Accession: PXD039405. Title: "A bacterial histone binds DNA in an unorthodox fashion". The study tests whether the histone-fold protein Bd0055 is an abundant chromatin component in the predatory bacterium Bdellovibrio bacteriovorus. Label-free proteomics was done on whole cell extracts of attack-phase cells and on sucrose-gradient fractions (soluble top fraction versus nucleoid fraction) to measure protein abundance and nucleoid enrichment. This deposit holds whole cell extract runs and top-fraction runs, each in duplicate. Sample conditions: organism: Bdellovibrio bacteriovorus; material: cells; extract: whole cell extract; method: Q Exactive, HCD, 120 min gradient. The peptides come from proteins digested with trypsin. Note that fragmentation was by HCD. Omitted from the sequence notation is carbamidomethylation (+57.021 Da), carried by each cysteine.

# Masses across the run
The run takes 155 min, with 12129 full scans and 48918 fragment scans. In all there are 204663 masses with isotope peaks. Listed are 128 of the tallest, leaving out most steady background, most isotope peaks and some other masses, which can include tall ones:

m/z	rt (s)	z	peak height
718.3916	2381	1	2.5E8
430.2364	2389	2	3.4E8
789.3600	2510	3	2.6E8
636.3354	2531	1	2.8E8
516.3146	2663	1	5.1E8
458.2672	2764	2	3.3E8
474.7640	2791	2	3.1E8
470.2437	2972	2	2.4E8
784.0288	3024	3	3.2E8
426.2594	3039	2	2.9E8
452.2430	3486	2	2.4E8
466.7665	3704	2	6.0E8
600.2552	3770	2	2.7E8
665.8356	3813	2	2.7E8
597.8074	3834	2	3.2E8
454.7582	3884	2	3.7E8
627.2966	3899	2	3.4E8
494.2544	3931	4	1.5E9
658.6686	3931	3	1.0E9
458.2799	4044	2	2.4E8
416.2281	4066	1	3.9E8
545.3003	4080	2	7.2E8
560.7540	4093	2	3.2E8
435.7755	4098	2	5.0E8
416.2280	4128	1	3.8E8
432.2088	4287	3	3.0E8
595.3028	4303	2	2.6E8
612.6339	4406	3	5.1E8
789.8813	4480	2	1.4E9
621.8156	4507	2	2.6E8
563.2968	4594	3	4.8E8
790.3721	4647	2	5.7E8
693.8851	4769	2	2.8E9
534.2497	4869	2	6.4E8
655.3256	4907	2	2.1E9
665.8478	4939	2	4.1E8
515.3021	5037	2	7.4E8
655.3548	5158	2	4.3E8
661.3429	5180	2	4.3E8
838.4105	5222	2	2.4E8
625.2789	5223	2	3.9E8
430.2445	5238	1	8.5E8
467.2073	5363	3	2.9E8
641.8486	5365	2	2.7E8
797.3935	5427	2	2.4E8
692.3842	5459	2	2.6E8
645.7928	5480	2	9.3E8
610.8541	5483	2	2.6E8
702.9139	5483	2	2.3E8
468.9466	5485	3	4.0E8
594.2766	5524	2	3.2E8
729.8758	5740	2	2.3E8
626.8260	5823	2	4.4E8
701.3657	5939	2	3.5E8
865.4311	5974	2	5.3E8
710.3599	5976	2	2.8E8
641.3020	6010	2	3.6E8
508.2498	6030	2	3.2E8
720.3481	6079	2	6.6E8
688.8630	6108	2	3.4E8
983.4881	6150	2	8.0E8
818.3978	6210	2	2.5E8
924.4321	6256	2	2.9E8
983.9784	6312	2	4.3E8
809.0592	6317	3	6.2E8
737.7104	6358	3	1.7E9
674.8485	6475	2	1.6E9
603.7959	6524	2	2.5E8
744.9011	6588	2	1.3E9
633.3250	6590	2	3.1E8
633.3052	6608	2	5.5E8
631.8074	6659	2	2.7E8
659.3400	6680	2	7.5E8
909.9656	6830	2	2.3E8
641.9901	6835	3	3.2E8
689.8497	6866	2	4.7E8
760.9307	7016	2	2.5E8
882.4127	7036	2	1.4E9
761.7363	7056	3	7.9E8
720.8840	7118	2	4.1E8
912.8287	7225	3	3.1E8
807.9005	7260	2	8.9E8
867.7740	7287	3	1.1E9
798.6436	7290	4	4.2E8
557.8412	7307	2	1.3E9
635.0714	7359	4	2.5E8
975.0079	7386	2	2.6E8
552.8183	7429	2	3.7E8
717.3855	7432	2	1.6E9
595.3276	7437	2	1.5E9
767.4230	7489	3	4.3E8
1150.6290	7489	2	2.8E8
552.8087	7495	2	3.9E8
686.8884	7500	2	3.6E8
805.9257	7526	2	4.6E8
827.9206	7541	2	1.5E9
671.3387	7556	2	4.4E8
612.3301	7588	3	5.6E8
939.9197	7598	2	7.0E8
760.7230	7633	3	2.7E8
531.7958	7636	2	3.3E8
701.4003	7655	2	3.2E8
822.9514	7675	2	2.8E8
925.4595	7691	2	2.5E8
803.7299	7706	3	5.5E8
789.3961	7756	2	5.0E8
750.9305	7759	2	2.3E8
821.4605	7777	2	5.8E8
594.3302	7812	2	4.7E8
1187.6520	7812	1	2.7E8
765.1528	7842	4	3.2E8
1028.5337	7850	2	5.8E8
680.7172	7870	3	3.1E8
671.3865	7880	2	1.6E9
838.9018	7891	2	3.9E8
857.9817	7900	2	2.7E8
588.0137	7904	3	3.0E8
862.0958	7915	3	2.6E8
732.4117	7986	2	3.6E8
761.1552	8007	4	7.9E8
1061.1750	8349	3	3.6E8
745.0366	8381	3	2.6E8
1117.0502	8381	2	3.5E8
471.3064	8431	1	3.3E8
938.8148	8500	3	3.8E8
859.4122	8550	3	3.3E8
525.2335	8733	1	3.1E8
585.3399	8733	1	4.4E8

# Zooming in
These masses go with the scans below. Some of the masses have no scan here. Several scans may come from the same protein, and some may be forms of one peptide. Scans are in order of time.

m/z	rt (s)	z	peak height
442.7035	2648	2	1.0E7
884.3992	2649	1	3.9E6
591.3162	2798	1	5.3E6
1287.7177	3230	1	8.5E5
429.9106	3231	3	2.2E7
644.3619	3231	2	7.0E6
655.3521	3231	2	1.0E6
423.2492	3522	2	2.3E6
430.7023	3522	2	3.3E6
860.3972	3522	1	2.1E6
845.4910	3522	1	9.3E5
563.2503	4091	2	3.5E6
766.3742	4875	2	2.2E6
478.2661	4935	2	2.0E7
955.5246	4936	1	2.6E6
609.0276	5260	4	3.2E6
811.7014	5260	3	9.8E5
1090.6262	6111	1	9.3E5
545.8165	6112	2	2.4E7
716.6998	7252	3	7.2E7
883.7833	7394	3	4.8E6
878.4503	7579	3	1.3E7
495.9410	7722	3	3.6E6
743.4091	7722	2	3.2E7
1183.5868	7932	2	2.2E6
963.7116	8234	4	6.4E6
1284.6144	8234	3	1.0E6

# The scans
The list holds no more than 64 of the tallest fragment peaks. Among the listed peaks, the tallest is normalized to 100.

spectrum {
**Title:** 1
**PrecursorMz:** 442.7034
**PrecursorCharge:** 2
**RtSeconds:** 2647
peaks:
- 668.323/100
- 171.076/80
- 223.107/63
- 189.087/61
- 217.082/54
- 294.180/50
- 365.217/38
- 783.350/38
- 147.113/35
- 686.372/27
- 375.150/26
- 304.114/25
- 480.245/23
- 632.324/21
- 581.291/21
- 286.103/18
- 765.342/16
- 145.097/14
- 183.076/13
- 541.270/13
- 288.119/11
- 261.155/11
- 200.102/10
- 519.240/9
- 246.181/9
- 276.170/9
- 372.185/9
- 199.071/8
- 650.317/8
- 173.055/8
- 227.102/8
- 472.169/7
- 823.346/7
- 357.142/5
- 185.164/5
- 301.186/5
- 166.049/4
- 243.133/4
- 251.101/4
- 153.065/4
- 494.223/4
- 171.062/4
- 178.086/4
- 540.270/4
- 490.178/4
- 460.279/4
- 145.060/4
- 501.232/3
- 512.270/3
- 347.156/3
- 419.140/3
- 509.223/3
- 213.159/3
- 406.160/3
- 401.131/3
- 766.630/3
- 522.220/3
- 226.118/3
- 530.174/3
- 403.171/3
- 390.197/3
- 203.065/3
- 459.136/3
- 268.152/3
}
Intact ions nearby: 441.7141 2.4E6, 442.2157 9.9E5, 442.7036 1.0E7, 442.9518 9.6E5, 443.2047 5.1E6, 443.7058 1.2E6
Identified fragments:
y1 147.113
a2 189.087
b2-H2O 199.071
internal-DS 203.065
b2 217.082
y2-H2O 276.170
b3-H2O 286.103
internal-TDA 288.119
y2 294.180
b3 304.114
y3 365.217
internal-STDA 375.150
internal-DSTD 419.140
y4 480.245
y5 581.291
y6-H2O 650.317
y6 668.323
y7-H2O 765.342
y7 783.350
ID: TDSTDAFK
Estimated confidence: near certain, 99%
From: Large ribosomal subunit assembly factor BipA (typA, Q6MRF0)

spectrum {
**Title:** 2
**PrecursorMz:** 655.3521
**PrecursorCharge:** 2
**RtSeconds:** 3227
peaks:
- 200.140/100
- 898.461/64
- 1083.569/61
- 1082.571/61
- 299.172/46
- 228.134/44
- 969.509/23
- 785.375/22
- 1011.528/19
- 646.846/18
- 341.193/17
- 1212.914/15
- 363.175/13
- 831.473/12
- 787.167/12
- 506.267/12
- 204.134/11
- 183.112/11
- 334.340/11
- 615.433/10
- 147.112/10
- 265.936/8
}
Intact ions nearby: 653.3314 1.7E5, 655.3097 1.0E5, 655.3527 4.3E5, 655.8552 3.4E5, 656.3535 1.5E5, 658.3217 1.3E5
Identified fragments:
y1 147.112
a2 200.140
y2 204.134
b2 228.134
b3 299.172
y3 341.193
y9^2+ 506.267
prec-NH3^2+ 646.846
y7 785.375
y8 898.461
b9 969.509
y9 1011.528
y10 1082.571
y10 isotope 1083.569
ID: NIAIIAHVDHGK, carrying a sodium ion in place of a proton (+21.982 Da) at an undetermined site
Estimated confidence: very likely, 90%
From: Large ribosomal subunit assembly factor BipA (typA, Q6MRF0)

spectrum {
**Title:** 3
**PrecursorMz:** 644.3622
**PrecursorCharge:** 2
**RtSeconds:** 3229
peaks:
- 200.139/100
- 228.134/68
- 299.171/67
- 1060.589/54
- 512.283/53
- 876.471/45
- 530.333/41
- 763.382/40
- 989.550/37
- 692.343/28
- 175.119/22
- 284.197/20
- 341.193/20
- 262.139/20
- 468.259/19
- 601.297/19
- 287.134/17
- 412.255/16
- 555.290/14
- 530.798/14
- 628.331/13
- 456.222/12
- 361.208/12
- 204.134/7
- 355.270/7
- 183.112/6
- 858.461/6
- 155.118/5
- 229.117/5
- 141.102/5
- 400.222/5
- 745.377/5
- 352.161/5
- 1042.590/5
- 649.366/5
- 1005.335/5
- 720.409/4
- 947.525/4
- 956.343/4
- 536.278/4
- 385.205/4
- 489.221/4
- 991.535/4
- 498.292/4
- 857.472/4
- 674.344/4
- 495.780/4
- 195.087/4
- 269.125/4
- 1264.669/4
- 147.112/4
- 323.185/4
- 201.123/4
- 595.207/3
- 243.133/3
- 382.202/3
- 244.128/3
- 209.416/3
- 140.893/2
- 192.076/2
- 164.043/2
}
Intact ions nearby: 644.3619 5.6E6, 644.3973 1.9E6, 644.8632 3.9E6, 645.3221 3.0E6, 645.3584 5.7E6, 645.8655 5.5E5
Compared with scan 2, the neutral mass is about 21.98 Da lighter. Recurring here: scan 2's b2, b3, y1, y2 and y3. Shifted by that mass: that scan's b9 to 947.525, y7 to 763.382, y8 to 876.471, y9 to 989.550, y10 to 1060.589.
Identified fragments:
y1 147.112
internal-HG 195.087
a2 200.139
y2 204.134
b2 228.134
b3 299.171
y3-H2O 323.185
y3 341.193
internal-HVD 352.161
b4 412.255
y4 456.222
internal-HVDH 489.221
y10^2+ 530.798
y5 555.290
y6-H2O 674.344
y6 692.343
y7-H2O 745.377
y7 763.382
y8-H2O 858.461
y8 876.471
b9 947.525
y9 989.550
y10-H2O 1042.590
y10 1060.589
ID: NIAIIAHVDHGK
Estimated confidence: near certain, 99%
From: Large ribosomal subunit assembly factor BipA (typA, Q6MRF0)

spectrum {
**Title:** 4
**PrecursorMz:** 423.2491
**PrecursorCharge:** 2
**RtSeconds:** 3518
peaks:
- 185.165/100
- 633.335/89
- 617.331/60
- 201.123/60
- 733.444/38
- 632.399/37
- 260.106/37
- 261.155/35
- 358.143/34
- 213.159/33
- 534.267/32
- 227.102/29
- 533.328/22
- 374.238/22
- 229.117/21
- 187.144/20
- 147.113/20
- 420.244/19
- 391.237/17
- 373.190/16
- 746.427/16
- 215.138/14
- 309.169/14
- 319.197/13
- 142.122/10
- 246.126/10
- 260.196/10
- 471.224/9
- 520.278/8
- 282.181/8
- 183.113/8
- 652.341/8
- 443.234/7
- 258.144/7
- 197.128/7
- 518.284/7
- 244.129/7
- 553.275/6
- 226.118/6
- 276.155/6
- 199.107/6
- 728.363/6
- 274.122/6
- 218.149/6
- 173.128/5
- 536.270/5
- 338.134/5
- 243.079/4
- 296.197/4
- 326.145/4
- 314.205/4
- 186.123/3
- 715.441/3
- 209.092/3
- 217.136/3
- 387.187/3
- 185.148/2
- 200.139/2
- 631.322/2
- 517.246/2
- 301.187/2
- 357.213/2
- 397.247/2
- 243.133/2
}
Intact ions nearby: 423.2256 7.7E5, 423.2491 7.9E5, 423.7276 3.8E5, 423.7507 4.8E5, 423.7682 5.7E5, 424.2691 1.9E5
Identified fragments:
y1 147.113
a2 185.165
b2 213.159
y2-NH3 244.129
y2 261.155
y3-NH3 357.213
internal-IVC 373.190
y3 374.238
y4-NH3 517.246
y4 534.267
y5 633.335
y6 746.427
ID: VIVCINK
Estimated confidence: near certain, 99%
From: Large ribosomal subunit assembly factor BipA (typA, Q6MRF0)
Apparently also in the isolation window: ITVLTTAK (2+, m/z 423.77): b2 215.138, y2 218.149, b3 314.205, y3 319.197, y4 420.244, y5 533.328, y6 632.399, y7 733.444

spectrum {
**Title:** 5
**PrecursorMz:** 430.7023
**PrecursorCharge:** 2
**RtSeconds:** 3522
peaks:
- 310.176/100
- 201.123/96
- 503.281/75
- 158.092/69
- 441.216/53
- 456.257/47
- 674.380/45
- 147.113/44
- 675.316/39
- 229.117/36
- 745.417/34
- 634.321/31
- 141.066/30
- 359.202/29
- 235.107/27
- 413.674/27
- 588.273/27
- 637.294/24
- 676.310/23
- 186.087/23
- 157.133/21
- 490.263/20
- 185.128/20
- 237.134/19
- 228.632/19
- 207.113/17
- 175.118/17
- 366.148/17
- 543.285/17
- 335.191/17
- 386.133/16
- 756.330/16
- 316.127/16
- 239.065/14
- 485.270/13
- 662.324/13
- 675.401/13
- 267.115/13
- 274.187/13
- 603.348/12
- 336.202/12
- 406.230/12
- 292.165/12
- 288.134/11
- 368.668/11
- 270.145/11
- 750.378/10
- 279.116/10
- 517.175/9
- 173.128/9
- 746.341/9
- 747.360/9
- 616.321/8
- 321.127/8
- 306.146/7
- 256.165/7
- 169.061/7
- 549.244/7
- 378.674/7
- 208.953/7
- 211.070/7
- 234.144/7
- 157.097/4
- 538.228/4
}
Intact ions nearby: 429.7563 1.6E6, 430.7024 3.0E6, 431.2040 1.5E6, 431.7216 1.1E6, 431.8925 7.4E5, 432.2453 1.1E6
Identified fragments:
y1 147.113
a2 158.092
b2-NH3 169.061
b2 186.087
internal-ASF-H2O 288.134
y2-H2O 292.165
internal-ASF 306.146
y2 310.176
internal-SFM 366.148
y3 441.216
y5 675.316
ID: NASFMYK
Estimated confidence: near certain, 99%
From: Large ribosomal subunit assembly factor BipA (typA, Q6MRF0)
Apparently also in the isolation window: IAAISEVR (2+, m/z 429.76): y1 175.118, b2 185.128, b3 256.165, y2 274.187, y4 490.263, y5 603.348, y6 674.380, y7 745.417

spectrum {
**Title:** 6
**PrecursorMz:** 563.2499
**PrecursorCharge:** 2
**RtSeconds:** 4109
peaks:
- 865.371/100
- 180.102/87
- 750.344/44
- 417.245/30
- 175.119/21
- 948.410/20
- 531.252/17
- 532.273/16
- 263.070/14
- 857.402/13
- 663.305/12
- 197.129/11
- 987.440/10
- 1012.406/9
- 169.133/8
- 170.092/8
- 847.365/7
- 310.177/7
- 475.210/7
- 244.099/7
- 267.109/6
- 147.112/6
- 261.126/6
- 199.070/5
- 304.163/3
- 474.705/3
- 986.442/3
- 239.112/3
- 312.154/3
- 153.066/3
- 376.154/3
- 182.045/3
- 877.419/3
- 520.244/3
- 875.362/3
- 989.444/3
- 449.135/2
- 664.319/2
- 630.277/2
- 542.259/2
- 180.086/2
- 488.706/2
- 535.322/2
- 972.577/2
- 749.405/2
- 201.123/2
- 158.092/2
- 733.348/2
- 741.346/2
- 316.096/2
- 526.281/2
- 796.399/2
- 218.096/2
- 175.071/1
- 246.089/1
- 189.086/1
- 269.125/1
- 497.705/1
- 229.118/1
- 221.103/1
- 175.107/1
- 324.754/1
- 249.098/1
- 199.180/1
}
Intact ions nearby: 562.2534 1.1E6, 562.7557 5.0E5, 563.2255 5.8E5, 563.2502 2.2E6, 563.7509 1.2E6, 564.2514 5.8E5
Identified fragments:
y1-NH3 158.092
y1 175.119
b2-CH4SO 197.129
internal-DL-CO 201.123
internal-DL 229.118
b2 261.126
internal-M(ox)D 263.070
y2 304.163
b3-CH4SO 312.154
b3 376.154
y3 417.245
internal-DSMD 449.135
y8-H2O^2+ 497.705
prec-CH4SO^2+ 531.252
y4 532.273
y6 750.344
y7-H2O 847.365
y7 865.371
y8-CH4SO 948.410
y8 1012.406
ID: LM(ox)DSMDLER
Estimated confidence: near certain, 99%
From: Large ribosomal subunit assembly factor BipA (typA, Q6MRF0)

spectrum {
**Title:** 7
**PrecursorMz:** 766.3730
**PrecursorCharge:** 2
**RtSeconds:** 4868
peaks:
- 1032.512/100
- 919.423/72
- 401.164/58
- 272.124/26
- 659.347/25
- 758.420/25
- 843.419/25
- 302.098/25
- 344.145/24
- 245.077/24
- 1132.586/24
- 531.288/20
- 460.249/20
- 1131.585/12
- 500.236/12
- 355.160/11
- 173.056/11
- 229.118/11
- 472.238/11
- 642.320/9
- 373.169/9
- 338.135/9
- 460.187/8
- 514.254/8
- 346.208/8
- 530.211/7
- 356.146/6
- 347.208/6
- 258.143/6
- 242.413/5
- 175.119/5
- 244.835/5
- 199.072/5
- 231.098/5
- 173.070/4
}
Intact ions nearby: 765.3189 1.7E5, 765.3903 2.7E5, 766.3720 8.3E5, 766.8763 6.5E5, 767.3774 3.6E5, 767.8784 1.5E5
Identified fragments:
internal-GD 173.056
internal-EV 229.118
internal-DE 245.077
y2-NH3 258.143
b3 272.124
internal-GDE 302.098
internal-DEV 344.145
y3 346.208
a4 373.169
b4 401.164
internal-CVQ(deam)A 460.187
y4 460.249
a5 472.238
b5 500.236
y5-NH3 514.254
y5 531.288
y8 919.423
y9 1032.512
y10 1131.585
ID: VGDEVLCVQ(deam)ANAQK
Estimated confidence: toss-up, 40%
From: Large ribosomal subunit assembly factor BipA (typA, Q6MRF0), if the peptide is right

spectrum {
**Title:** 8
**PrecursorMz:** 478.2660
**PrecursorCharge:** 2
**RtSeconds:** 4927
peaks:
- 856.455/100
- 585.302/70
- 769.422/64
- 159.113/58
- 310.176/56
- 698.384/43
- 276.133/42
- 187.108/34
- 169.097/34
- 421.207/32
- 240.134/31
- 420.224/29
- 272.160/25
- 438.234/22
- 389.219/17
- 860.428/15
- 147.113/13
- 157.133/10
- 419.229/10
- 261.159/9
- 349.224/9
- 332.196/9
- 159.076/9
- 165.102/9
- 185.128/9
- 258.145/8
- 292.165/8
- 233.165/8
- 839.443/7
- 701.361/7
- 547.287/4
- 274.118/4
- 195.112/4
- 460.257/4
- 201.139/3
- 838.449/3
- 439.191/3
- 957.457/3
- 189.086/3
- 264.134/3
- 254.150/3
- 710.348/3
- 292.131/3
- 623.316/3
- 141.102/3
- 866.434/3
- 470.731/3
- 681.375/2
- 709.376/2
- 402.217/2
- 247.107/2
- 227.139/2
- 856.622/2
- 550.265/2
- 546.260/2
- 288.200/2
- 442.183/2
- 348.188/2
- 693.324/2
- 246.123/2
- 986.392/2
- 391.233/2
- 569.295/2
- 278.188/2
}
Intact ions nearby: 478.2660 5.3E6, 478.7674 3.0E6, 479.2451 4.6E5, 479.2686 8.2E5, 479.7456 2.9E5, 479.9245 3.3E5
Identified fragments:
y1 147.113
internal-AL-CO 157.133
internal-SA 159.076
a2 159.113
b2-H2O 169.097
internal-AL 185.128
b2 187.108
internal-LF-CO 233.165
b3-H2O 240.134
internal-SAL-H2O 254.150
b3 258.145
internal-LF 261.159
internal-QY-CO 264.134
internal-SAL 272.160
internal-FQ 276.133
internal-QY 292.131
y2-H2O 292.165
y2 310.176
internal-ALF 332.196
internal-LFQ 389.219
internal-SALF 419.229
y3-H2O 420.224
y3-NH3 421.207
y3 438.234
internal-ALFQ 460.257
y4 585.302
y5 698.384
y6 769.422
y7-H2O 838.449
y7 856.455
ID: VSALFQYK
Estimated confidence: near certain, 99%
From: Large ribosomal subunit assembly factor BipA (typA, Q6MRF0)

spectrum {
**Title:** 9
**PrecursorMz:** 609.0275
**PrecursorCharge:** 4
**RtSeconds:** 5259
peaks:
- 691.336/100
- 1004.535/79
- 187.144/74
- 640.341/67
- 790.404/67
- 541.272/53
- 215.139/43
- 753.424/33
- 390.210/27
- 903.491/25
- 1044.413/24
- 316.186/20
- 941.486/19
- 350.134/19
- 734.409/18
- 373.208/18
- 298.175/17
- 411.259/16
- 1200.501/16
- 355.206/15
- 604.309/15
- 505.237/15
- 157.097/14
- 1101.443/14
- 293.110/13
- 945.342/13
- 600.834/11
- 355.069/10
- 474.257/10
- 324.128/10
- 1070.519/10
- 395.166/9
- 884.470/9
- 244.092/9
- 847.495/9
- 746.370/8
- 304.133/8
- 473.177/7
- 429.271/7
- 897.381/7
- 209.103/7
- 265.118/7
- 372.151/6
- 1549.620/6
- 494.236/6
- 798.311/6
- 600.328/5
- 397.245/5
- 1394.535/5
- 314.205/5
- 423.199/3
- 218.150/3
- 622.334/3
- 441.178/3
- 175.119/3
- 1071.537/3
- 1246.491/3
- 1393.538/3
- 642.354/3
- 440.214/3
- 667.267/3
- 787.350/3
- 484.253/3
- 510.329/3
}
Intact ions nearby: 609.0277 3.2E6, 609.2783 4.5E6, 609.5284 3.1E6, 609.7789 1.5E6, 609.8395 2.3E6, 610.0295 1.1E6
Identified fragments:
b2 157.097
y2 218.150
b3 304.133
internal-EHG 324.128
internal-YEG 350.134
y3 355.206
internal-GEHA 395.166
internal-VEHG 423.199
y4 484.253
y5 541.272
y6-H2O 622.334
y6 640.341
y7 753.424
y8 884.470
b16^2+ 897.381
y9 941.486
y10 1070.519
b10 1101.443
b11 1200.501
b14 1549.620
ID: GVM(ox)MVEHGDEVYEGMIVGEHAK
Estimated confidence: very likely, 90%
From: Large ribosomal subunit assembly factor BipA (typA, Q6MRF0)
Apparently also in the isolation window: GANEIFLTPEK (2+, m/z 609.82): b4 372.151, y3 373.208, y4 474.257, y6 734.409, y7 847.495

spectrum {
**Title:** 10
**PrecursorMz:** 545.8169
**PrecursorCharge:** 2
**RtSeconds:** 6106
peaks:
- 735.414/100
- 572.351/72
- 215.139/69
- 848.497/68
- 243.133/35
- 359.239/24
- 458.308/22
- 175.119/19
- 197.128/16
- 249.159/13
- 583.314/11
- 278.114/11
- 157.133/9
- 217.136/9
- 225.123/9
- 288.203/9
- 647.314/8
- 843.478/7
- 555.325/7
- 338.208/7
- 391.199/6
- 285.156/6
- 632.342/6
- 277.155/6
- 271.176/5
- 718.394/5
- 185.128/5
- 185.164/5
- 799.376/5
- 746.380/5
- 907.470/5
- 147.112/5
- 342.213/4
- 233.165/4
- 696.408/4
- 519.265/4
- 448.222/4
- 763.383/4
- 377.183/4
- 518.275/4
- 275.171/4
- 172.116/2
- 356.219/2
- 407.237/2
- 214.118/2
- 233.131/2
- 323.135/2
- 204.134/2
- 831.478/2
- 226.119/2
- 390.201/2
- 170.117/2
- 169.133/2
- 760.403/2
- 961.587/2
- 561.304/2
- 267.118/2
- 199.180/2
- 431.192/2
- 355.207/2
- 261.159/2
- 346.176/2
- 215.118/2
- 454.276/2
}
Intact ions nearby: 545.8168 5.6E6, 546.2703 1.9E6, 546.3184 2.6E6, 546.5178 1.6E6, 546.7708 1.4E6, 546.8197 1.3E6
Identified fragments:
y1 175.119
internal-NV 214.118
a2 215.139
b2-H2O 225.123
b2 243.133
internal-LY-CO 249.159
y2-NH3 271.176
internal-LY 277.155
internal-YN 278.114
internal-NVA 285.156
y2 288.203
b3-H2O 338.208
y3-NH3 342.213
b3 356.219
y3 359.239
internal-YNV 377.183
internal-LYN 391.199
internal-YNVA 448.222
y4 458.308
y5-NH3 555.325
y5 572.351
y6-NH3 718.394
y6 735.414
y7-NH3 831.478
y7 848.497
y8 961.587
ID: ELLYNVAIR
Estimated confidence: near certain, 99%
From: Large ribosomal subunit assembly factor BipA (typA, Q6MRF0)
Apparently also in the isolation window: AIFLEVPM(ox)R (2+, m/z 546.30): b2 185.128, y4 518.275, y5 647.314, y6 760.403, y7 907.470

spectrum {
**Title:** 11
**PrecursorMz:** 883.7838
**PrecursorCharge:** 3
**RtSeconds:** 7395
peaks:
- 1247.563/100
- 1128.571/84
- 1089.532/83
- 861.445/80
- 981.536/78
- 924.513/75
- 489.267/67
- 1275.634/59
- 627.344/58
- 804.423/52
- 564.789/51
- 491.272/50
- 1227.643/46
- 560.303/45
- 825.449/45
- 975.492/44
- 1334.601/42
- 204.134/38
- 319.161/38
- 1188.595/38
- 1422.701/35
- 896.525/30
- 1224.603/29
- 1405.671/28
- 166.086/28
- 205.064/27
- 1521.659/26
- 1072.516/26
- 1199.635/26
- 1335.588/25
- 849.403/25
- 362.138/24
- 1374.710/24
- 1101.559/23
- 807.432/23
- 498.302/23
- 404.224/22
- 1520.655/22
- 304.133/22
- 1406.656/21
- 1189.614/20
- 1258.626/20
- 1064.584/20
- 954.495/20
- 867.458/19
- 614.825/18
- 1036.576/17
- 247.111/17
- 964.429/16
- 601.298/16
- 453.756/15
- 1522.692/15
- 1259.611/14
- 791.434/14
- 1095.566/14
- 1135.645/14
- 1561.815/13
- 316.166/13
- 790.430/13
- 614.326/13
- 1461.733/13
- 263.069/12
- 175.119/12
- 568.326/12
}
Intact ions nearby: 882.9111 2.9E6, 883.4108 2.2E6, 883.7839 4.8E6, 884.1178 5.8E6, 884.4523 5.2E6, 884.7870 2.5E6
Identified fragments:
y2 204.134
internal-GM(ox) 205.064
internal-M(ox)V 247.111
internal-VGM(ox) 304.133
internal-PFA 316.166
y3 319.161
b7-H2O^2+ 404.224
b8-H2O^2+ 453.756
y5 489.267
b9^2+ 491.272
b4 498.302
y6 560.303
b10^2+ 564.789
internal-PTVGM(ox)V 601.298
b11^2+ 614.326
b11^2+ isotope 614.825
b5 627.344
y8 804.423
b7-H2O 807.432
b7 825.449
y9 861.445
a8 896.525
b8 924.513
y10 975.492
b9 981.536
y11 1089.532
b10 1128.571
y12 1188.595
b11 1227.643
y24-H2O^2+ 1259.611
y13 1275.634
b12 1374.710
y14-NH3 1405.671
y14 1422.701
b13 1461.733
ID: IRVEEPTVGM(ox)VFSVNNGPFAGLDGK
Estimated confidence: near certain, 99%
From: Large ribosomal subunit assembly factor BipA (typA, Q6MRF0)

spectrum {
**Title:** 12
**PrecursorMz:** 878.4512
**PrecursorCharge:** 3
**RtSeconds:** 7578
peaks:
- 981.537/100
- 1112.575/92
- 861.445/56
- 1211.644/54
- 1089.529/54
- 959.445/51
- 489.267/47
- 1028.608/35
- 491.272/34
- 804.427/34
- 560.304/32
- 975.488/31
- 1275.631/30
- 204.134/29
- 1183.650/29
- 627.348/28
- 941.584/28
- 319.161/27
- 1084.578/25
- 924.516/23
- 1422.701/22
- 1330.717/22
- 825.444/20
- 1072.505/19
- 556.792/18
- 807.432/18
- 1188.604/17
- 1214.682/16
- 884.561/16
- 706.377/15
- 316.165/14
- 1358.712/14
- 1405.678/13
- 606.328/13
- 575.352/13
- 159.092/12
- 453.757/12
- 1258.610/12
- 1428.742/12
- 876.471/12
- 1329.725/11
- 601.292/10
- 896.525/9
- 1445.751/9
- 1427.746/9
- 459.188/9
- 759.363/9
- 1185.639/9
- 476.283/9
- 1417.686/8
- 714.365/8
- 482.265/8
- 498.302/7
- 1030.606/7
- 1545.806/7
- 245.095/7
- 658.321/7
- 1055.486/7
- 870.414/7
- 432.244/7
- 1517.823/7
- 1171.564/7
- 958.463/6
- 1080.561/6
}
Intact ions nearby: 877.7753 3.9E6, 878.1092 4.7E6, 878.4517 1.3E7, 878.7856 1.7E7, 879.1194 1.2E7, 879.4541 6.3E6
Compared with scan 11, this peptide measures about 16.00 Da lighter. Recurring here: that scan's y6, y8, y9, y10, y11, y12, y13 and y14. Moved by the same mass, divided by the ion's charge: scan 11's b10 to 1112.575, b10^2+ to 556.792, b11 to 1211.644, b11^2+ to 606.328, b12 to 1358.712.
Identified fragments:
y2 204.134
internal-PFA 316.165
y3 319.161
y4 432.244
b8-H2O^2+ 453.757
b9-H2O^2+ 482.265
y5 489.267
b9^2+ 491.272
b4 498.302
b10^2+ 556.792
y6 560.304
b11^2+ 606.328
b5 627.348
b13-H2O^2+ 714.365
y8 804.427
b7-H2O 807.432
b7 825.444
y9 861.445
a8 896.525
b8 924.516
y10-NH3 958.463
y10 975.488
b9 981.537
y11-NH3 1072.505
a10 1084.578
y11 1089.529
b10 1112.575
y12-NH3 1171.564
a11 1183.650
y12 1188.604
b11 1211.644
y13-NH3 1258.610
y13 1275.631
a12 1330.717
b12 1358.712
y14-NH3 1405.678
y14 1422.701
b13-H2O 1427.746
b13-H2O isotope 1428.742
b13 1445.751
ID: IRVEEPTVGMVFSVNNGPFAGLDGK
Estimated confidence: near certain, 99%
From: Large ribosomal subunit assembly factor BipA (typA, Q6MRF0)

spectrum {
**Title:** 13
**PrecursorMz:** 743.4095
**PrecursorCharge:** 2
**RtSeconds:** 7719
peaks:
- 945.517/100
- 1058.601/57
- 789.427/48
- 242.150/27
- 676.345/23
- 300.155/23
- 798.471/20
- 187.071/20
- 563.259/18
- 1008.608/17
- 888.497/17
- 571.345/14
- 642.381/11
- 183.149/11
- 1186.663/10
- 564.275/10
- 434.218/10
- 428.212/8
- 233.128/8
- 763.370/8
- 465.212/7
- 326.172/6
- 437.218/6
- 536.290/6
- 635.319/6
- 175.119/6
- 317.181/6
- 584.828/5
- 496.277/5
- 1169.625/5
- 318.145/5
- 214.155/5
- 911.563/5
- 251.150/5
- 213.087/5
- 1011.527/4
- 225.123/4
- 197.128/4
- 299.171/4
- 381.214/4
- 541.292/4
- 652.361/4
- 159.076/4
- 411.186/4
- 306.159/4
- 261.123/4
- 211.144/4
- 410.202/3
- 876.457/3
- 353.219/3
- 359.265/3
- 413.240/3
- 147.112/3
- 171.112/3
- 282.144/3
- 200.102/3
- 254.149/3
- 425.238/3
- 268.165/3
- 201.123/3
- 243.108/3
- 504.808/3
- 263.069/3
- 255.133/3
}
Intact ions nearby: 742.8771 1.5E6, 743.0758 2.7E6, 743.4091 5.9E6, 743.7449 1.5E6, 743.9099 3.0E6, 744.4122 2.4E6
Identified fragments:
a2 159.076
internal-LG 171.112
y1 175.119
b2 187.071
internal-LQ-CO 214.155
internal-LQ 242.150
b3-H2O 282.144
internal-QLG 299.171
b3 300.155
y2 306.159
b4-H2O 410.202
b4-NH3 411.186
b4 428.212
y3 434.218
b5 541.292
y4 563.259
y10-H2O^2+ 584.828
y5 676.345
y6 789.427
y7 888.497
y8 945.517
y9 1058.601
y10-NH3 1169.625
y10 1186.663
ID: GELQLGVLIEQMR
Estimated confidence: near certain, 99%
From: Large ribosomal subunit assembly factor BipA (typA, Q6MRF0)

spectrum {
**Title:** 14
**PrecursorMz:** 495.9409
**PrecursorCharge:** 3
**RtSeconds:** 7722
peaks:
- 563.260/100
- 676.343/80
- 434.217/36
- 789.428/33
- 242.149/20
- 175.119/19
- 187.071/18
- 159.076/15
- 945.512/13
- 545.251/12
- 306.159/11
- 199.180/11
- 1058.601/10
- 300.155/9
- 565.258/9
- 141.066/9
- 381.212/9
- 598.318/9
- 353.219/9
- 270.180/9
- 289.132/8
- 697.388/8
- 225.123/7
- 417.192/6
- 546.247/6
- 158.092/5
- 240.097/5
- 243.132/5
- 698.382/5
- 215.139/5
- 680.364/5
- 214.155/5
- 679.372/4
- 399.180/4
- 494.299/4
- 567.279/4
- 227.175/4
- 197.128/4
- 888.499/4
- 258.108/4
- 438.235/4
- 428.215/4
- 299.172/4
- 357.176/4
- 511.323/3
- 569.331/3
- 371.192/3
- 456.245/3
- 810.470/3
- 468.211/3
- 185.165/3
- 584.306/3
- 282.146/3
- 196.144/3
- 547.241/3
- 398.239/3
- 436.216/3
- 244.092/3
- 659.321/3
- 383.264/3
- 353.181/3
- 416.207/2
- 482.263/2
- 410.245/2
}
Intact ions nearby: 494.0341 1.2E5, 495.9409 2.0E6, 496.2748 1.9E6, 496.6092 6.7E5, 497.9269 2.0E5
The same neutral mass as scan 13, at another charge and at about the same time. Recurring here: scan 13's y2, y3, y4, y5, y6, y7, y8 and y9.
Identified fragments:
y1-NH3 158.092
a2 159.076
y1 175.119
b2 187.071
internal-LI-CO 199.180
internal-LQ-CO 214.155
internal-EL-CO 215.139
internal-EL-H2O 225.123
internal-LI 227.175
internal-EQ-H2O 240.097
internal-LQ 242.149
internal-EL 243.132
internal-EQ 258.108
internal-LGV 270.180
b3-H2O 282.146
y2-NH3 289.132
internal-QLG 299.172
b3 300.155
y2 306.159
internal-ELQ-H2O 353.181
internal-ELQ 371.192
internal-LGVL 383.264
internal-QLGV 398.239
y3-H2O 416.207
y3-NH3 417.192
b4 428.215
y3 434.217
y4-H2O 545.251
y4 563.260
b6 598.318
y5-NH3 659.321
y5 676.343
b7-H2O 679.372
b7-NH3 680.364
b7 697.388
y6 789.428
b8 810.470
y7 888.499
y8 945.512
y9 1058.601
ID: GELQLGVLIEQMR
Estimated confidence: near certain, 99%
From: Large ribosomal subunit assembly factor BipA (typA, Q6MRF0)

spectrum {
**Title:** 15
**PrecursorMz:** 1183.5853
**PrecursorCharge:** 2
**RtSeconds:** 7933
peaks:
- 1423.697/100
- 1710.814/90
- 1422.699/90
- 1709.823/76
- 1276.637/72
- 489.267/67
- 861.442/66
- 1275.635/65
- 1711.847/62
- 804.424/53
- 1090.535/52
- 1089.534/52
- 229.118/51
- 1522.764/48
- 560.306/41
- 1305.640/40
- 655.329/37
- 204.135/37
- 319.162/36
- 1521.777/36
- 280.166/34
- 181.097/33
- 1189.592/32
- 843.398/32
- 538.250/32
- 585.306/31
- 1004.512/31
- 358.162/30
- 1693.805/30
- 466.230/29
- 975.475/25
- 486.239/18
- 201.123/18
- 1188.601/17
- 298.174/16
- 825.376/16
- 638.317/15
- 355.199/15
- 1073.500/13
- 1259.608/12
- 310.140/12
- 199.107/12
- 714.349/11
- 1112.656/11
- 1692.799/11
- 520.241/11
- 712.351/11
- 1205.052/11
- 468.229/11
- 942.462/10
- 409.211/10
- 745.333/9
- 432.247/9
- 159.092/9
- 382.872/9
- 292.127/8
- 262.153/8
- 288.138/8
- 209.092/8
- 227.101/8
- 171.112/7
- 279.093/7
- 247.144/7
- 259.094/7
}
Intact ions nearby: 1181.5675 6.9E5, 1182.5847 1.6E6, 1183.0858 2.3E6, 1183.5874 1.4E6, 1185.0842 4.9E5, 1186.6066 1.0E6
Identified fragments:
internal-GL 171.112
internal-PT-H2O 181.097
internal-PT 199.107
a2 201.123
y2 204.135
internal-EP-H2O 209.092
internal-EP 227.101
b2 229.118
internal-VF 247.144
internal-EE 259.094
internal-PTV-H2O 280.166
internal-VGM 288.138
internal-PTV 298.174
y3 319.162
internal-PTVG 355.199
b3 358.162
y4 432.247
internal-PTVGM 486.239
y5 489.267
b5-H2O 538.250
y6 560.306
internal-PTVGMV 585.306
y13^2+ 638.317
b6 655.329
b7 712.351
y8 804.424
b8-H2O 825.376
b8 843.398
y9 861.442
b9 942.462
b10 1089.534
b10 isotope 1090.535
y12 1188.601
b12 1275.635
b12 isotope 1276.637
y14 1422.699
y14 isotope 1423.697
y15 1521.777
y17-NH3 1692.799
y17-NH3 isotope 1693.805
y17 1709.823
y17 isotope 1710.814
ID: VEEPTVGMVFSVNNGPFAGLDGK with an M+2 precursor
Estimated confidence: near certain, 99%
From: Large ribosomal subunit assembly factor BipA (typA, Q6MRF0)

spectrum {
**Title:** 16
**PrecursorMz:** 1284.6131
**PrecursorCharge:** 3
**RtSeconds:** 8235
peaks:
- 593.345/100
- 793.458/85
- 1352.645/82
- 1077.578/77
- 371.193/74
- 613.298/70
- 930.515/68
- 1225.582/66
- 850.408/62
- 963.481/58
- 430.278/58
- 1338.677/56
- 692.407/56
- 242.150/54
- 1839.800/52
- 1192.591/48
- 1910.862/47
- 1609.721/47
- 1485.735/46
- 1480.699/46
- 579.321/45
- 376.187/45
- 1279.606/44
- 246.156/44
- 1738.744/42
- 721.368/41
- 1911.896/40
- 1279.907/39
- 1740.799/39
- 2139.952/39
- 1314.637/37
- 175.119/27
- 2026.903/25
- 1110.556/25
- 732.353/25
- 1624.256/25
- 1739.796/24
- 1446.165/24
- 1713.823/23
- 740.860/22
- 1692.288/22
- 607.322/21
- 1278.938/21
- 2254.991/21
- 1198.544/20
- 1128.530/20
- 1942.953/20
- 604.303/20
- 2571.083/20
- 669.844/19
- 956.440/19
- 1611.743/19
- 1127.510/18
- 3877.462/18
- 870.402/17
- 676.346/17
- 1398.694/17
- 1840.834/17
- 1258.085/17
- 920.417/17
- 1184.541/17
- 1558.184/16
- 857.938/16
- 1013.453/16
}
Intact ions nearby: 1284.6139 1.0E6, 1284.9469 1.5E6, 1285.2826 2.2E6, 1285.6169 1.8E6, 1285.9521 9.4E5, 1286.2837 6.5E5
Identified fragments:
y1 175.119
b2 242.150
y2 246.156
b3 371.193
internal-LFD 376.187
y4 430.278
a5 579.321
y5 593.345
b5 607.322
b10^2+ 613.298
b11^2+ 669.844
y6 692.407
b6 721.368
y12-NH3^2+ 732.353
y12^2+ 740.860
y7 793.458
b7 850.408
y15^2+ 920.417
y8 930.515
b8 963.481
y17^2+ 1013.453
y9 1077.578
b9 1110.556
y19^2+ 1127.510
y10 1192.591
b10 1225.582
prec-NH3^3+ 1278.938
b11 1338.677
y11 1352.645
y12 1480.699
b12 1485.735
y13 1609.721
b14 1713.823
y15 1839.800
y16 1910.862
ID: IQEVHNELFDLFIDLDATEEQCDFHTVYAIAR
Estimated confidence: near certain, 99%
From: Large ribosomal subunit assembly factor BipA (typA, Q6MRF0)

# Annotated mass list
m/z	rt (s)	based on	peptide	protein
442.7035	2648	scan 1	TDSTDAFK	typA
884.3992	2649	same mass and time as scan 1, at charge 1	TDSTDAFK	typA
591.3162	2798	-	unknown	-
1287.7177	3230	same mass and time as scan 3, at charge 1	NIAIIAHVDHGK	typA
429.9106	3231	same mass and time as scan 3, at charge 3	NIAIIAHVDHGK	typA
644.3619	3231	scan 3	NIAIIAHVDHGK	typA
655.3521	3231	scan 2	NIAIIAHVDHGK plus a sodium ion in place of a proton (+21.982 Da), site not determined	typA
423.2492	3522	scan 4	VIVCINK	typA
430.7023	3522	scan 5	NASFMYK	typA
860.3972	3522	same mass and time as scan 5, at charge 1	NASFMYK	typA
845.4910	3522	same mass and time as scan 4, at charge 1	VIVCINK	typA
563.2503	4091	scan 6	LM(ox)DSMDLER	typA
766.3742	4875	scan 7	VGDEVLCVQ(deam)ANAQK (only a guess)	typA, if the peptide is right
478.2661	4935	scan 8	VSALFQYK	typA
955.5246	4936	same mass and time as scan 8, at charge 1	VSALFQYK	typA
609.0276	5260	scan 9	GVM(ox)MVEHGDEVYEGMIVGEHAK	typA
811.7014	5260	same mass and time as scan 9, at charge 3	GVM(ox)MVEHGDEVYEGMIVGEHAK	typA
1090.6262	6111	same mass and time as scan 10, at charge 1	ELLYNVAIR	typA
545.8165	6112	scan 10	ELLYNVAIR	typA
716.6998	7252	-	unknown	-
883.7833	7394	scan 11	IRVEEPTVGM(ox)VFSVNNGPFAGLDGK	typA
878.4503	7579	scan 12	IRVEEPTVGMVFSVNNGPFAGLDGK	typA
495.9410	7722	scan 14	GELQLGVLIEQMR	typA
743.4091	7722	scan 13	GELQLGVLIEQMR	typA
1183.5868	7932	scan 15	VEEPTVGMVFSVNNGPFAGLDGK with an M+2 precursor	typA
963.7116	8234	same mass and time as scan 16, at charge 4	IQEVHNELFDLFIDLDATEEQCDFHTVYAIAR	typA
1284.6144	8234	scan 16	IQEVHNELFDLFIDLDATEEQCDFHTVYAIAR	typA

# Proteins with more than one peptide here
- Scans 1, 2, 3, 4, 5, 6, 8, 9, 10, 11, 12, 13, 14, 15 and 16: 12 peptides of Large ribosomal subunit assembly factor BipA (typA, Q6MRF0). These scans cover residues 10-21, 45-53, 63-69, 126-132, 140-171, 253-260, 302-326, 340-348, 352-359, 364-376 and 509-530 of its 604 residues. Scan 7 may belong here too.